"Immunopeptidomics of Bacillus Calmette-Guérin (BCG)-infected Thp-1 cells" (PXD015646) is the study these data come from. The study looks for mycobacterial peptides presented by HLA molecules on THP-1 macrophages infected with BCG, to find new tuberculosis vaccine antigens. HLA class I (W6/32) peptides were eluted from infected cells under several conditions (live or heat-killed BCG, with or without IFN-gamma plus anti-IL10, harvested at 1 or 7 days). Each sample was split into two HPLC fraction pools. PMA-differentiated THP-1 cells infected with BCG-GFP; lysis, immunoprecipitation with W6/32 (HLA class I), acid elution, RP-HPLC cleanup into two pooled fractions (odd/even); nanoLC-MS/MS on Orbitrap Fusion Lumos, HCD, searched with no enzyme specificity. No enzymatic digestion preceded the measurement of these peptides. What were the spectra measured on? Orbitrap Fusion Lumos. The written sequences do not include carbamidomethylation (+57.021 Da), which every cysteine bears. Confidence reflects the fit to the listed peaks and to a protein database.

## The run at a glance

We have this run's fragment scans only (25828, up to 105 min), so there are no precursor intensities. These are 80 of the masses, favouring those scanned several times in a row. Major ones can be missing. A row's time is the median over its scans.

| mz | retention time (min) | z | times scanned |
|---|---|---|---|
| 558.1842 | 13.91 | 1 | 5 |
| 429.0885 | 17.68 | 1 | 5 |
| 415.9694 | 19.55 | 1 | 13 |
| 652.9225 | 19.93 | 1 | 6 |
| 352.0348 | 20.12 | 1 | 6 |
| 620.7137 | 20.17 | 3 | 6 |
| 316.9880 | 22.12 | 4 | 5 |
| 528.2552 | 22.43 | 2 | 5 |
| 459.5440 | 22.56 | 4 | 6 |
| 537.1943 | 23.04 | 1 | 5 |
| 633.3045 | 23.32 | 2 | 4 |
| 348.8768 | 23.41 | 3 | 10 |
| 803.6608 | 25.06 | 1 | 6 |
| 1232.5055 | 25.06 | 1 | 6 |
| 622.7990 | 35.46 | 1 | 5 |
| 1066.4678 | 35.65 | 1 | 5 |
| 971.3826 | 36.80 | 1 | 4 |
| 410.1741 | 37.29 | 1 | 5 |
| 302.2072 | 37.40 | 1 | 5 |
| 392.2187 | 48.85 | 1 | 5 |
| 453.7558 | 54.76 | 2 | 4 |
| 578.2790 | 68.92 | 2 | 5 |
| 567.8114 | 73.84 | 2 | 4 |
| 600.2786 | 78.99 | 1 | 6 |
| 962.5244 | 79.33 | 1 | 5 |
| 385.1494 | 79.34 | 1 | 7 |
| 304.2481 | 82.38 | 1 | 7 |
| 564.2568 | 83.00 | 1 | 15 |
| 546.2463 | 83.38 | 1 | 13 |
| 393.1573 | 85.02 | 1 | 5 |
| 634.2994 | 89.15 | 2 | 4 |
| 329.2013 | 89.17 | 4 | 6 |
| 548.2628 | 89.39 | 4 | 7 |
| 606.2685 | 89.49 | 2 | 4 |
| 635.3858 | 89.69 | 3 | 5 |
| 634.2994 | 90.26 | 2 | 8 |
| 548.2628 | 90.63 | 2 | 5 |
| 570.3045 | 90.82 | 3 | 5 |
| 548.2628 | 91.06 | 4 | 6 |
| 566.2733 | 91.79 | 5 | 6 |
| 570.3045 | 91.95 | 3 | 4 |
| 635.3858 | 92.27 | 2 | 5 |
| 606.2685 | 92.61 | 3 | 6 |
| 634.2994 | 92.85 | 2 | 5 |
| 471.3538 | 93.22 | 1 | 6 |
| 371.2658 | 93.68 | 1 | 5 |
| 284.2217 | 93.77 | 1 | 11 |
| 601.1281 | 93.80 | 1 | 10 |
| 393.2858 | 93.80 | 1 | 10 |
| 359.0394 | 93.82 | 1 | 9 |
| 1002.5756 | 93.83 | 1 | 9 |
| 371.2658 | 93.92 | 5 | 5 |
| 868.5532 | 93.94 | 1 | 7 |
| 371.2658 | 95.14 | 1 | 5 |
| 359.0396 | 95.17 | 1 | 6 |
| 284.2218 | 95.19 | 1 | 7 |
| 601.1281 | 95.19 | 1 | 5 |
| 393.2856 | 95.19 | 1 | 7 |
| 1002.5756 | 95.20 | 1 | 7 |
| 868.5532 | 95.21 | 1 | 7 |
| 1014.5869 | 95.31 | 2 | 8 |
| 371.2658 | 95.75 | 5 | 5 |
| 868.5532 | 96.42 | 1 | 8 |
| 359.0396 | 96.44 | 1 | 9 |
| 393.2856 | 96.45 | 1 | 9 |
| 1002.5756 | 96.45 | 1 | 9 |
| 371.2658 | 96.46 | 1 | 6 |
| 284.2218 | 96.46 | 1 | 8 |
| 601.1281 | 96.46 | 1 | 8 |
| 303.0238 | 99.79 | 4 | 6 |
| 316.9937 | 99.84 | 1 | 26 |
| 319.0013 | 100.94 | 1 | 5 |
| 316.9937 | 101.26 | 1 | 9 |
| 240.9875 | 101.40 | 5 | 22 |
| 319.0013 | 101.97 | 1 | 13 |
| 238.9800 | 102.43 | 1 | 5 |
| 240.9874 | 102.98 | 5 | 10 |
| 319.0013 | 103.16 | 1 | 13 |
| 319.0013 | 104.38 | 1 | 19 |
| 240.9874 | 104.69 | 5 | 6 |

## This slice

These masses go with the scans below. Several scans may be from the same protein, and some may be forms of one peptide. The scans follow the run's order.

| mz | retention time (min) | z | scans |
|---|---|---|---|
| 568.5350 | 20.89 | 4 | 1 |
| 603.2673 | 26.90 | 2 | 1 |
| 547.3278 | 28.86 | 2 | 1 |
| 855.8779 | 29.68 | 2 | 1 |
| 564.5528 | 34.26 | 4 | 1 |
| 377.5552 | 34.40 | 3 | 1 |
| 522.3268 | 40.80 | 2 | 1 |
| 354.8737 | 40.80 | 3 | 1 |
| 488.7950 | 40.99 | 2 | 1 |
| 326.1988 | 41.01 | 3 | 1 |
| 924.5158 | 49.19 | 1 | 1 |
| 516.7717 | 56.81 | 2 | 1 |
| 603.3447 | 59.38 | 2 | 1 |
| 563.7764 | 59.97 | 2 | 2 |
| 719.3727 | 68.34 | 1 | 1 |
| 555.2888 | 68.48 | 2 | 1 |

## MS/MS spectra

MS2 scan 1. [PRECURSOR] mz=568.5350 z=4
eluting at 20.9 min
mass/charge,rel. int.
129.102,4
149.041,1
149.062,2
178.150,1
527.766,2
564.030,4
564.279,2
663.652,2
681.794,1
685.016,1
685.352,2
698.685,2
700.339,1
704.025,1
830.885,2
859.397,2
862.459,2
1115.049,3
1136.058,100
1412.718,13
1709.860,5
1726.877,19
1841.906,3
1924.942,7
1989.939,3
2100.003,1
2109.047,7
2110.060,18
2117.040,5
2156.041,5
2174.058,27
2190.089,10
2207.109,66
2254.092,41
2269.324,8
Peak annotations: y6 (862.46); y10 (1412.72); y13 (1726.88); y14 (1841.91); y15 3+ (663.65); y16 (2117.04); y17 (2174.06); b8 (859.40); y13-NH3 (1709.86); y15-CH4SO (1924.94); y16-NH3 (2100.00); y17-CH4SO (2110.06); y17-H2O (2156.04); precursor-H2O 4+ (564.03); precursor-NH3 4+ (564.28); precursor 2+ (1136.06)
Candidate: PGKM(ox)DKGEHRQERRDRPY
Confidence: 90%

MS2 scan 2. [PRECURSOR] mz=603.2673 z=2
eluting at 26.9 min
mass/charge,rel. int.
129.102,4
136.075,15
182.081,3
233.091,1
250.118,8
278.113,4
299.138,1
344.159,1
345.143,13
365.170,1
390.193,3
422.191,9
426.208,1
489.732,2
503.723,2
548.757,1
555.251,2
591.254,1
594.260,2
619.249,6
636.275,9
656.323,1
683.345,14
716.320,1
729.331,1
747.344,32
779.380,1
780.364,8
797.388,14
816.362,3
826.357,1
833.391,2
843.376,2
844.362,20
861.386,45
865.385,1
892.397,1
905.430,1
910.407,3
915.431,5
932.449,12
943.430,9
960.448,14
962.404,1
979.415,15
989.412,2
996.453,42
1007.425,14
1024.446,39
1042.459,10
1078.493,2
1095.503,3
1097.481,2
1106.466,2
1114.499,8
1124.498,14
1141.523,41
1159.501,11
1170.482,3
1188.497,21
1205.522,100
Peak annotations: y1 (182.08); y2 (345.14); y5 (716.32); b5 (619.25); b6 (747.34); b7 (861.39); b8 (1024.45); b4-CH4SO (426.21); b5-CH4SO (555.25); b6-CH4SO (683.35); b6-H2O (729.33); b6-H2O 2+ (365.17); b7-CH4SO (797.39); b7-H2O (843.38); b7-NH3 (844.36); b7-H2O 2+ (422.19); b8-CH4SO (960.45); b8-NH3 (1007.43); b8-H2O 2+ (503.72); a5 (591.25); a7 (833.39); a8 (996.45); precursor-H2O 2+ (594.26); precursor (1205.52); immonium Y (136.08)
Candidate: M(ox)ARDEKNYY
Confidence: 99%

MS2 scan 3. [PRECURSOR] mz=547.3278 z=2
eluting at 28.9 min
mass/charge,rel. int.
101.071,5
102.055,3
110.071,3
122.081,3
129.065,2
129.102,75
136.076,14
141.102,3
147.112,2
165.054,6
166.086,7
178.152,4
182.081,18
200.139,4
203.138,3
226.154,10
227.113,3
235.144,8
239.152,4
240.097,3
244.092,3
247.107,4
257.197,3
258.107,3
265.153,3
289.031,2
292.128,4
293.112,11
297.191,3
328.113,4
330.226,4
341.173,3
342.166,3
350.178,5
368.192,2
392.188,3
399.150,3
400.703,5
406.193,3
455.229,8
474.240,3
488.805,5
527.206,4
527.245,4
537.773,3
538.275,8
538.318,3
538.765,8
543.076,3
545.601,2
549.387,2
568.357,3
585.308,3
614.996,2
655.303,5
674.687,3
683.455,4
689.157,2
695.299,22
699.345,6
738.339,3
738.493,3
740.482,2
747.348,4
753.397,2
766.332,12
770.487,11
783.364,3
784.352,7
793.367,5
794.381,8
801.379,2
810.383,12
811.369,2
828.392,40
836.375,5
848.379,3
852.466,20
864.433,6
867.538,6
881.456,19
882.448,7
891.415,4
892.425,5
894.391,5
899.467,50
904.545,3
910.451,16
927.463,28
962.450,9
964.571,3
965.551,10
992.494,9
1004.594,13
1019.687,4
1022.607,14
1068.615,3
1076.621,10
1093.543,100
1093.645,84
Peak annotations: y2 (227.11); y6 (753.40); y7 (852.47); y8 (965.55); b6 (738.49); b7 (867.54); b8 (1004.59); b4-H2O 2+ (226.15); precursor-H2O 2+ (538.32); precursor (1093.65); immonium Q (101.07); immonium E (102.06); immonium H (110.07)
Candidate: KLVQRLEHA
Confidence: 90%

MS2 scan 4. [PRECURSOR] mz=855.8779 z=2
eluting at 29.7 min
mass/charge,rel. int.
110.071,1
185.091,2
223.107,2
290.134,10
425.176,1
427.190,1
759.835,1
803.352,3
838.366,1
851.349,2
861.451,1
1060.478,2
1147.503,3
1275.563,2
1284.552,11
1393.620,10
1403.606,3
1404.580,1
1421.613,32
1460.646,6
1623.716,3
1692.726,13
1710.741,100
Peak annotations: y3 (290.13); y4 (427.19); y9 (1060.48); y10 (1147.50); y11 (1275.56); y13 (1460.65); y14 (1623.72); b11 (1284.55); b12 (1421.61); b13 2+ (759.84); b14 2+ (803.35); b12-NH3 (1404.58); a2 (223.11); a12 (1393.62); precursor (1710.74); immonium H (110.07)
Candidate: SYGQQSSFRQDHPSS
Confidence: 99%

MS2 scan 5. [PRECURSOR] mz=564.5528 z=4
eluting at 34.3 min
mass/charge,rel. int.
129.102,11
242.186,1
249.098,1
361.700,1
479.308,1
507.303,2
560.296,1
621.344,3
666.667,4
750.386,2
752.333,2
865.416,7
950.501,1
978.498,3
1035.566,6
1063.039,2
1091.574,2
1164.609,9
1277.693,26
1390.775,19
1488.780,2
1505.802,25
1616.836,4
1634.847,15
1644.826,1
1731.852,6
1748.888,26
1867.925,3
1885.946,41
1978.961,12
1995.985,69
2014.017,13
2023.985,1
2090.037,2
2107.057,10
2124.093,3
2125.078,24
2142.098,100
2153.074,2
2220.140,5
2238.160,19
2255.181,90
Peak annotations: y8 (1035.57); y9 (1164.61); y10 (1277.69); y11 (1390.78); y12 (1505.80); y13 (1634.85); y14 (1748.89); y15 (1885.95); y16 (2014.02); y17 (2142.10); b2 (242.19); b4 (507.30); b5 (621.34); b6 (750.39); b7 (865.42); b8 (978.50); b9 (1091.57); y12-NH3 (1488.78); y13-H2O (1616.84); y14-NH3 (1731.85); y15-H2O (1867.93); y16-H2O (1995.99); y17-H2O (2124.09); y17-NH3 (2125.08); y17-NH3 2+ (1063.04); a4 (479.31); a8 (950.50); precursor-NH3 4+ (560.30); precursor (2255.18)
Candidate: IKQHNEDILEYKRRNGLE
Confidence: 99%

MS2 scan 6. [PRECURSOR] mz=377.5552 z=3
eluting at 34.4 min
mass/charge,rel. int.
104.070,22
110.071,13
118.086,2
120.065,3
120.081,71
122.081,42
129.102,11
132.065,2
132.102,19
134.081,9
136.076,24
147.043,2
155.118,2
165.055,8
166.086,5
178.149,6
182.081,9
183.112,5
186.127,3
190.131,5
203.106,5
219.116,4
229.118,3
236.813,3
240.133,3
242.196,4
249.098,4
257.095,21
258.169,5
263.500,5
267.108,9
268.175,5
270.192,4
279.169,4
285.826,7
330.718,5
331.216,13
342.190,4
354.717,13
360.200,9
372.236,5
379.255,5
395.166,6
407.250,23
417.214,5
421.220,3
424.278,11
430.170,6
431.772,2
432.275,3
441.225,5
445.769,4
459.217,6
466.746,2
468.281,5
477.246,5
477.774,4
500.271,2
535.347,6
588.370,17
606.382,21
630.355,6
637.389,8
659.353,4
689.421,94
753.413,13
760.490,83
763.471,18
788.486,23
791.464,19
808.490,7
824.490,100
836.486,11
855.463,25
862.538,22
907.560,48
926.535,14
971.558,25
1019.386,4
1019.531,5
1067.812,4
Peak annotations: y1 (132.10); y2 (279.17); b2 (270.19); b3 (407.25); b4 (535.35); b4 2+ (268.18); b5 (606.38); b6 (753.41); b5-H2O (588.37); b6-CH4SO (689.42); b7-CH4SO (788.49); a2 (242.20); a3 (379.26); immonium H (110.07); immonium F (120.08)
Candidate: RLHKAM(ox)VFL
Confidence: 99%

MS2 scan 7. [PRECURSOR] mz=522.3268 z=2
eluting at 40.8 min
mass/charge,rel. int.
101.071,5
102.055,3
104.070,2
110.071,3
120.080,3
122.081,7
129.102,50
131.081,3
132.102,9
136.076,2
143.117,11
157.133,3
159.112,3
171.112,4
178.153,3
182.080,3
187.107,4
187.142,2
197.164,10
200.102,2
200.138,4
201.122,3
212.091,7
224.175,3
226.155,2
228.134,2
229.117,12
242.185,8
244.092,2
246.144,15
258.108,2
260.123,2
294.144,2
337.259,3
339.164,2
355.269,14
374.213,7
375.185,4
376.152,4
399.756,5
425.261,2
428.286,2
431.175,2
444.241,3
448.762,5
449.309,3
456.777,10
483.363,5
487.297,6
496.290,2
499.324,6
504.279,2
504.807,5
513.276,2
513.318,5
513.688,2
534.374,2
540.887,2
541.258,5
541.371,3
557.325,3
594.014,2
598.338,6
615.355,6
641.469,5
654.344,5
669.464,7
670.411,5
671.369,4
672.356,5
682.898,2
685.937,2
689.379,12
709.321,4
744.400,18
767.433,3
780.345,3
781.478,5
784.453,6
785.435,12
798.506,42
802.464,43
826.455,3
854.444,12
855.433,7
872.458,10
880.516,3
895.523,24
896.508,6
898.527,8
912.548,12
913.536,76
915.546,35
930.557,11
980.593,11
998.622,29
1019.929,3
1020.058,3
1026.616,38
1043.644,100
Peak annotations: y1 (132.10); y2 (246.14); y3 (375.19); y6 (689.38); y7 (802.46); y8 (915.55); b2 (242.19); b3 (355.27); b4 (483.36); b6 (669.46); b7 (798.51); b7 2+ (399.76); b8 (912.55); b8 2+ (456.78); y2-H2O (228.13); y2-NH3 (229.12); y6-H2O (671.37); y6-NH3 (672.36); y7-H2O (784.45); y7-NH3 (785.44); y8-NH3 (898.53); b2-H2O (224.18); b3-H2O (337.26); b7-NH3 (781.48); b8-NH3 (895.52); a6 (641.47); precursor-H2O 2+ (513.32); precursor (1043.64); int LKSV (428.29); int KSVE (444.24); immonium E (102.06)
Candidate: KLLKSVENL
Confidence: 99%

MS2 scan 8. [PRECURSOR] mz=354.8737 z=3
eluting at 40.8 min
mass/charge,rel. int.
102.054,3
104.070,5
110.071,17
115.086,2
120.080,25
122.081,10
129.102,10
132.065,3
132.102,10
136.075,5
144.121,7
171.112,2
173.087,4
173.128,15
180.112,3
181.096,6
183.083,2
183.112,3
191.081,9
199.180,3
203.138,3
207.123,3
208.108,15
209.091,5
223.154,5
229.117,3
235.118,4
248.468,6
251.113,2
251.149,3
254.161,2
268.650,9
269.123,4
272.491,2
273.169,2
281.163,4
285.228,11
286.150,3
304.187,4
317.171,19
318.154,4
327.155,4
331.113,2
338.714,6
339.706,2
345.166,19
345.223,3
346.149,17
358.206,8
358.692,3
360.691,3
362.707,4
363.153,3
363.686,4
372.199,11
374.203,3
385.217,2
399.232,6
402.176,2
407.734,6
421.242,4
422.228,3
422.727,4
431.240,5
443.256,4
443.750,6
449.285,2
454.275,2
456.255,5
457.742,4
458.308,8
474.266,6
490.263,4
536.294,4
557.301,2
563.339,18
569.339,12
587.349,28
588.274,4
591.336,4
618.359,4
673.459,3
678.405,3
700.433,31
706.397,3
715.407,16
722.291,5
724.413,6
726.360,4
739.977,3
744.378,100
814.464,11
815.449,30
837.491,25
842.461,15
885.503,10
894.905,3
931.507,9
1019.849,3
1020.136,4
Peak annotations: y1 (132.10); y2 (203.14); y4 (458.31); y5 (587.35); y6 (700.43); y7 (837.49); b8 (931.51); y5-H2O (569.34); b2-H2O (208.11); b2-NH3 (209.09); b3-H2O (345.17); b3-NH3 (346.15); b3-H2O 2+ (173.09); b5-NH3 (588.27); b6-NH3 (744.38); b6-H2O 2+ (372.20); b7-H2O (842.46); b7-NH3 2+ (422.23); b8-NH3 2+ (457.74); int VA (171.11); int PH-CO (207.12); int HL-CO (223.15); int PH (235.12); int HL (251.15); int ER (286.15); int ERV (385.22); int LER (399.23); int ERVA (456.26); int HLER (536.29); immonium E (102.05); immonium H (110.07)
Candidate: QPHLERVAI
Confidence: 99%

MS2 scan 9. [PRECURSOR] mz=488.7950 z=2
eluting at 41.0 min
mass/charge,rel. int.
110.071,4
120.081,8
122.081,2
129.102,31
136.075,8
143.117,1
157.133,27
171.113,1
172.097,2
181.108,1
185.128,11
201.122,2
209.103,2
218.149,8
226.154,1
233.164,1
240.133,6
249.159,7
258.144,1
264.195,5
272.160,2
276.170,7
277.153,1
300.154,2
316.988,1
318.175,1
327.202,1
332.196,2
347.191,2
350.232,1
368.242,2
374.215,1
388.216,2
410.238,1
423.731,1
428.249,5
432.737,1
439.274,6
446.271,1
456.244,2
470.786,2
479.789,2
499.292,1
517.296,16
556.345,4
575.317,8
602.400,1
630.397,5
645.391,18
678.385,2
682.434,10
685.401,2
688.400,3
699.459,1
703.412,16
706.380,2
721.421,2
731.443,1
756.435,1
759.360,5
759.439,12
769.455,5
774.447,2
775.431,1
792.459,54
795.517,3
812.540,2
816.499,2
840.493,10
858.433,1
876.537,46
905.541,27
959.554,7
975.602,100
Peak annotations: y2 (218.15); y3 (347.19); y5 (517.30); y6 (645.39); y7 (792.46); y8 (905.54); b2 (185.13); b3 (332.20); b6 (630.40); b7 (759.44); y2-NH3 (201.12); y7-H2O (774.45); y7-NH3 (775.43); y7-NH3 2+ (388.22); a2 (157.13); a6 (602.40); a7 (731.44); precursor-H2O 2+ (479.79); int GLE (300.15); int KGLE (428.25); immonium F (120.08)
Candidate: ALFKGLEKA
Confidence: 99%

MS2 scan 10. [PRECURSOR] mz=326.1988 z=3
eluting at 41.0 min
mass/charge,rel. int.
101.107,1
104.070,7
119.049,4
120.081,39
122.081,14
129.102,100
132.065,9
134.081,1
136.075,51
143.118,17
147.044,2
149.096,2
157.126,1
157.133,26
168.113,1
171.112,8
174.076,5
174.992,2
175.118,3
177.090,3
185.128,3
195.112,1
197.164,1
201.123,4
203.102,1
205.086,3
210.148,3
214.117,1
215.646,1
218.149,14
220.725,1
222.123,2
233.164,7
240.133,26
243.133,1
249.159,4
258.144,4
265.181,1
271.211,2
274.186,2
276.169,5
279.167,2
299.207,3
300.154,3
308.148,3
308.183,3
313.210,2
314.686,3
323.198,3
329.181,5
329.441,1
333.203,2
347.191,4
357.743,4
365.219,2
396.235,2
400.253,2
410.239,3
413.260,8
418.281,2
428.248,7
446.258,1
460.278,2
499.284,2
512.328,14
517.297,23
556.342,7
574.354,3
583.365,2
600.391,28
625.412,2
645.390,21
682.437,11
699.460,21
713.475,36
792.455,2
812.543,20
The same neutral mass as scan 9, at another charge and at about the same time. The peaks in common include that scan's b2, y2, y3, y5, y6 and y7.
Peak annotations: y2 (218.15); y3 (347.19); y4 (460.28); y5 (517.30); y6 (645.39); y6 2+ (323.20); y7 (792.46); b2 (185.13); y2-NH3 (201.12); y3-H2O (329.18); y5-H2O (499.28); y6-NH3 2+ (314.69); a2 (157.13); int KGL (299.21); int GLE (300.15); int KGLE (428.25); immonium K (101.11); immonium F (120.08)
Candidate: ALFKGLEKA
Confidence: 99%

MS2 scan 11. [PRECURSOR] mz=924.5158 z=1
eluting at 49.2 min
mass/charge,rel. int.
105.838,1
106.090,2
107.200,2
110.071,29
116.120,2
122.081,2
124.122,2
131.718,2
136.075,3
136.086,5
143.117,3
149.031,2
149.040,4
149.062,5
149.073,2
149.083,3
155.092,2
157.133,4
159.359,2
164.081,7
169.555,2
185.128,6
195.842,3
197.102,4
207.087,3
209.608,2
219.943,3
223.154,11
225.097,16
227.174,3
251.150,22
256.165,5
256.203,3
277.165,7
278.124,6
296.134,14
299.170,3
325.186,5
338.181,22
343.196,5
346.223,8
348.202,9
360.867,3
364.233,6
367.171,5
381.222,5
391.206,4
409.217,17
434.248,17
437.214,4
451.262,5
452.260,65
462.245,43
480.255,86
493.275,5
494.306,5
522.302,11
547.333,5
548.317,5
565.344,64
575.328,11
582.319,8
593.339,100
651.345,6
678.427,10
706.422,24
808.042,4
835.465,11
Peak annotations: y5 (582.32); b2 (185.13); b3 (256.17); b4 (343.20); b5 (480.26); b6 (593.34); b7 (706.42); b8 (835.47); y6-H2O (651.35); b4-H2O (325.19); b5-H2O (462.25); b6-H2O (575.33); a2 (157.13); a5 (452.26); a6 (565.34); a7 (678.43); int SH-CO (197.10); int SH-H2O (207.09); int HL-CO (223.15); int SH (225.10); int LI (227.17); int HL (251.15); int ASH-H2O (278.12); int ASH (296.13); int SHL (338.18); int HLI (364.23); int LASH (409.22); int SHLI (451.26); int HLIE (493.28); immonium H (110.07)
Candidate: ALASHLIEA
Confidence: 99%

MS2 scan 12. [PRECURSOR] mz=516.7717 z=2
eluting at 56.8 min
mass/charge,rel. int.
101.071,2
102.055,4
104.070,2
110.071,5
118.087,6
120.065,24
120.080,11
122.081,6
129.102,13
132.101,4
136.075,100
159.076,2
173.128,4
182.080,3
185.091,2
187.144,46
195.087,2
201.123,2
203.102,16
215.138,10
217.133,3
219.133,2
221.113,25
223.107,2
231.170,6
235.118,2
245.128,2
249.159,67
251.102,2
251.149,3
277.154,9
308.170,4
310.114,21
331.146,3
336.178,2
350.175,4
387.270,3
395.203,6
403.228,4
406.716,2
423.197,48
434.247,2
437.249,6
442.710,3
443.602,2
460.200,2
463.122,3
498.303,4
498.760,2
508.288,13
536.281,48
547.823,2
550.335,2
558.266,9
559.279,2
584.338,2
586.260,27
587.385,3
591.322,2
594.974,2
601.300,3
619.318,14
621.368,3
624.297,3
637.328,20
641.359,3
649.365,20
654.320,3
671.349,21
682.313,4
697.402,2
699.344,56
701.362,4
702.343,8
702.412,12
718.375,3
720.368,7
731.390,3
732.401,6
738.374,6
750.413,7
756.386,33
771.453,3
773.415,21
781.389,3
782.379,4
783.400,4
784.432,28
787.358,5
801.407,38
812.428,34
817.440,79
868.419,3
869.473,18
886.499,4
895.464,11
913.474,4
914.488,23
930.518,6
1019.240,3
Peak annotations: y1 (120.07); y2 (221.11); y5 (584.34); y6 (641.36); y7 (756.39); y8 (869.47); b2 (277.15); b5 (586.26); b6 (699.34); b6 2+ (350.18); b7 (812.43); b7 2+ (406.72); b8 (913.47); y1-H2O (102.06); y2-H2O (203.10); y7-H2O (738.37); b8-H2O (895.46); a2 (249.16); a5 (558.27); a6 (671.35); a7 (784.43); int GHL (308.17); int DGH (310.11); int LDGH (423.20); immonium H (110.07); immonium Y (136.08)
Candidate: YLDGHLITT
Confidence: 99%

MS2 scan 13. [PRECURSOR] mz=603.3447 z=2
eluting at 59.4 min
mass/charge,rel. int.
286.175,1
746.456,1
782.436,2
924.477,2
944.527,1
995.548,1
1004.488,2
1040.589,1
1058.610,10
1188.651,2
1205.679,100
Peak annotations: b8 (1040.59); y7-NH3 (944.53); b6-NH3 (782.44); precursor (1205.68)
Candidate: LMRIERLQF
Confidence: 60%

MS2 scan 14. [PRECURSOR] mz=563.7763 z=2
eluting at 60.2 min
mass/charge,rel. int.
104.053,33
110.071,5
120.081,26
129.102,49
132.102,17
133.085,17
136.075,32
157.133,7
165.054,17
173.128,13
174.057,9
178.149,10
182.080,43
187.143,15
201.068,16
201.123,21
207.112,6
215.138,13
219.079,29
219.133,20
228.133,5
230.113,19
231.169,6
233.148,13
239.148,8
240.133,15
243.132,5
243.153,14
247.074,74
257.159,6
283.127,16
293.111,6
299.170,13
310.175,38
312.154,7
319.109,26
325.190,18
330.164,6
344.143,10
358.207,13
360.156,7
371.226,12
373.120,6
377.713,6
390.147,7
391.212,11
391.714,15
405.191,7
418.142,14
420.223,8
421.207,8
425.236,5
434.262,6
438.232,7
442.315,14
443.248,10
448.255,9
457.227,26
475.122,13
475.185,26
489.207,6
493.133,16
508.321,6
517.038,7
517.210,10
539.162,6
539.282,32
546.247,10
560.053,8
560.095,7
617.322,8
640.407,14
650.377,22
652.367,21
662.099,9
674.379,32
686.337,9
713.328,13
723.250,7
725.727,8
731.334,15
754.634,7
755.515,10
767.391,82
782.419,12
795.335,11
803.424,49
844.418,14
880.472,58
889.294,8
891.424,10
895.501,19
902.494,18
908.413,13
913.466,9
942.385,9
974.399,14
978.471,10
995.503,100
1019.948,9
Peak annotations: y1 (182.08); y2 (310.18); y3 (438.23); y4 (539.28); y5 (652.37); y6 (767.39); y7 (880.47); y8 (995.50); b2 (247.07); b3 (360.16); b4 (475.19); y3-H2O (420.22); y3-NH3 (421.21); y8-NH3 (978.47); a2 (219.08); int DIT-H2O (312.15); int DIT (330.16); int DID (344.14); int TQK (358.21); int IDIT (443.25); int DIDI (457.23); immonium M (104.05); immonium Y (136.08)
Candidate: MDIDITQKY
Confidence: 99%

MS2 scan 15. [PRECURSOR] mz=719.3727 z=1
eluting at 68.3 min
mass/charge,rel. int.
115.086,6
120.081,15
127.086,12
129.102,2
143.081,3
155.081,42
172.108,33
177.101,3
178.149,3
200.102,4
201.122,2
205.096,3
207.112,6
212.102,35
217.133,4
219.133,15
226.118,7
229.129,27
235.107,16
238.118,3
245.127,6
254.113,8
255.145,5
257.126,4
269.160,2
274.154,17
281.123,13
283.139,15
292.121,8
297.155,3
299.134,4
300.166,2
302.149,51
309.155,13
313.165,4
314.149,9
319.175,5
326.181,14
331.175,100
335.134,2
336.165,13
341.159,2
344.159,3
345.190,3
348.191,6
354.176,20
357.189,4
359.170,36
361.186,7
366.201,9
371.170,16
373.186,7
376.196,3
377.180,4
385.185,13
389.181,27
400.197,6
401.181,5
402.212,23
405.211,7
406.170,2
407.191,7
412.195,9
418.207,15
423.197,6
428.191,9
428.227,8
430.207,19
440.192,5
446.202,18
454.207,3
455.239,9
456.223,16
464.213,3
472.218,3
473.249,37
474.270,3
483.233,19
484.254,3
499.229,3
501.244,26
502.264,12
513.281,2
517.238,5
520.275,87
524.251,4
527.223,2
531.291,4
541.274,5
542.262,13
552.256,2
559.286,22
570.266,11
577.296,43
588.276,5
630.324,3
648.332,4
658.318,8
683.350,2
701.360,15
Peak annotations: y2 (219.13); y3 (366.20); y5 (520.28); y6 (577.30); y7 (648.33); b2 (143.08); b3 (200.10); b4 (297.16); b5 (354.18); b6 (501.24); b7 (588.28); y2-H2O (201.12); y3-H2O (348.19); y4-H2O (405.21); y5-H2O (502.26); y6-H2O (559.29); y7-H2O (630.32); b5-H2O (336.17); b6-H2O (483.23); b7-H2O (570.27); a2 (115.09); a3 (172.11); a4 (269.16); a5 (326.18); a6 (473.25); precursor-H2O (701.36); int GPG (212.10); int AGP (226.12); int AGPG (283.14); int PGF (302.15); int GPGF (359.17); int PGFS (389.18); immonium F (120.08)
Candidate: AAGPGFSL
Confidence: 99%

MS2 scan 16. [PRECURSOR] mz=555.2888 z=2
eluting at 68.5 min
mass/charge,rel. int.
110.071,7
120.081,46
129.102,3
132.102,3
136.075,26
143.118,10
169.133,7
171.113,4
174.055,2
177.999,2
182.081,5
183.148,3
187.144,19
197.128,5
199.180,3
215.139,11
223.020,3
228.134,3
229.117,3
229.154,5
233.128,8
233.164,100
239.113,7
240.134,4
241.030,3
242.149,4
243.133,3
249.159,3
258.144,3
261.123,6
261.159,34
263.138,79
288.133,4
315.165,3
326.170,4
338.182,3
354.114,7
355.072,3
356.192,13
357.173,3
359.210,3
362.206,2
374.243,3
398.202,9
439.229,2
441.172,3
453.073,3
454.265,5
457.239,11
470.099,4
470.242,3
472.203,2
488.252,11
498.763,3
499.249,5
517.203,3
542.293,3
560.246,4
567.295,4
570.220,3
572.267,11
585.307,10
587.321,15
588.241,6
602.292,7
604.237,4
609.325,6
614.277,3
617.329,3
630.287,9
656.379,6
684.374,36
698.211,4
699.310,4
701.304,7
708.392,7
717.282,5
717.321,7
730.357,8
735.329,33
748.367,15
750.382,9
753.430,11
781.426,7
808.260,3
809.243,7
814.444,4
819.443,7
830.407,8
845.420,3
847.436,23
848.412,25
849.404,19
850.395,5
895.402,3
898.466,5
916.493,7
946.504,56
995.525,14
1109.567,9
Peak annotations: y2 (263.14); y3 (362.21); y6 (750.38); y8 (946.50); b2 (261.12); b5 (617.33); b6 (748.37); b7 (847.44); b6-H2O (730.36); b7-NH3 (830.41); a2 (233.13); a7 (819.44); precursor (1109.57); int PVE (326.17); int KMV (359.21); int PVEK (454.27); int VEKM (488.25); int PVEKM (585.31); int PVEKMV (684.37); immonium F (120.08); immonium Y (136.08)
Candidate: YPVEKMVPF
Confidence: 99%
Further peaks fit a co-eluting peptide: FIIYDTHSL, charge 2, m/z 554.79; its peaks: y1 (132.10); b2 (261.16); y3 (356.19); b3 (374.24); y4 (457.24); y5 (572.27); y6 (735.33); y7 (848.41)

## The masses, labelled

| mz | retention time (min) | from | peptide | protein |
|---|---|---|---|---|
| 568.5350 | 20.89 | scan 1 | PGKM(ox)DKGEHRQERRDRPY | EWSR1 |
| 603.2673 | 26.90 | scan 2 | M(ox)ARDEKNYY | NOP16 |
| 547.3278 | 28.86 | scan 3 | KLVQRLEHA | TLN1 |
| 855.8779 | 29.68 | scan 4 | SYGQQSSFRQDHPSS | EWSR1 |
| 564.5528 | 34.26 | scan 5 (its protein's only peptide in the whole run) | IKQHNEDILEYKRRNGLE | NDUFC1 (rests on one peptide) |
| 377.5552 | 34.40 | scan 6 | RLHKAM(ox)VFL | FAR1 |
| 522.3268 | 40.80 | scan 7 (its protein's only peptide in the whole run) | KLLKSVENL | PRIM2 (rests on one peptide) |
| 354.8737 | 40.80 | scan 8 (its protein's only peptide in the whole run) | QPHLERVAI | DEPDC1 (rests on one peptide) |
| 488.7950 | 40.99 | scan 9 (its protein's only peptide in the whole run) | ALFKGLEKA | CATSPER1 (rests on one peptide) |
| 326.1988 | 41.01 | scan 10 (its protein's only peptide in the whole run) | ALFKGLEKA | CATSPER1 (rests on one peptide) |
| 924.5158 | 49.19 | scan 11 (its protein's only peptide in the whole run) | ALASHLIEA | EHD2 (rests on one peptide) |
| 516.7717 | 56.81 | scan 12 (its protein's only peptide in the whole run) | YLDGHLITT | NADK (rests on one peptide) |
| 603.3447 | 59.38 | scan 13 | LMRIERLQF (uncertain) | GPS1, if the peptide is right |
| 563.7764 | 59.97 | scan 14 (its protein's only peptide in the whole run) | MDIDITQKY | WDR62 (rests on one peptide) |
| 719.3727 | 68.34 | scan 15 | AAGPGFSL | CDK11B (or a close relative) |
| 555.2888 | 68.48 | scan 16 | YPVEKMVPF | TRMT11 |

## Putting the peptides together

- Scans 1 and 4: 2 peptides of RNA-binding protein EWS (EWSR1, Q01844, Homo sapiens). These scans cover residues 260-274 and 639-656 of its 656 residues.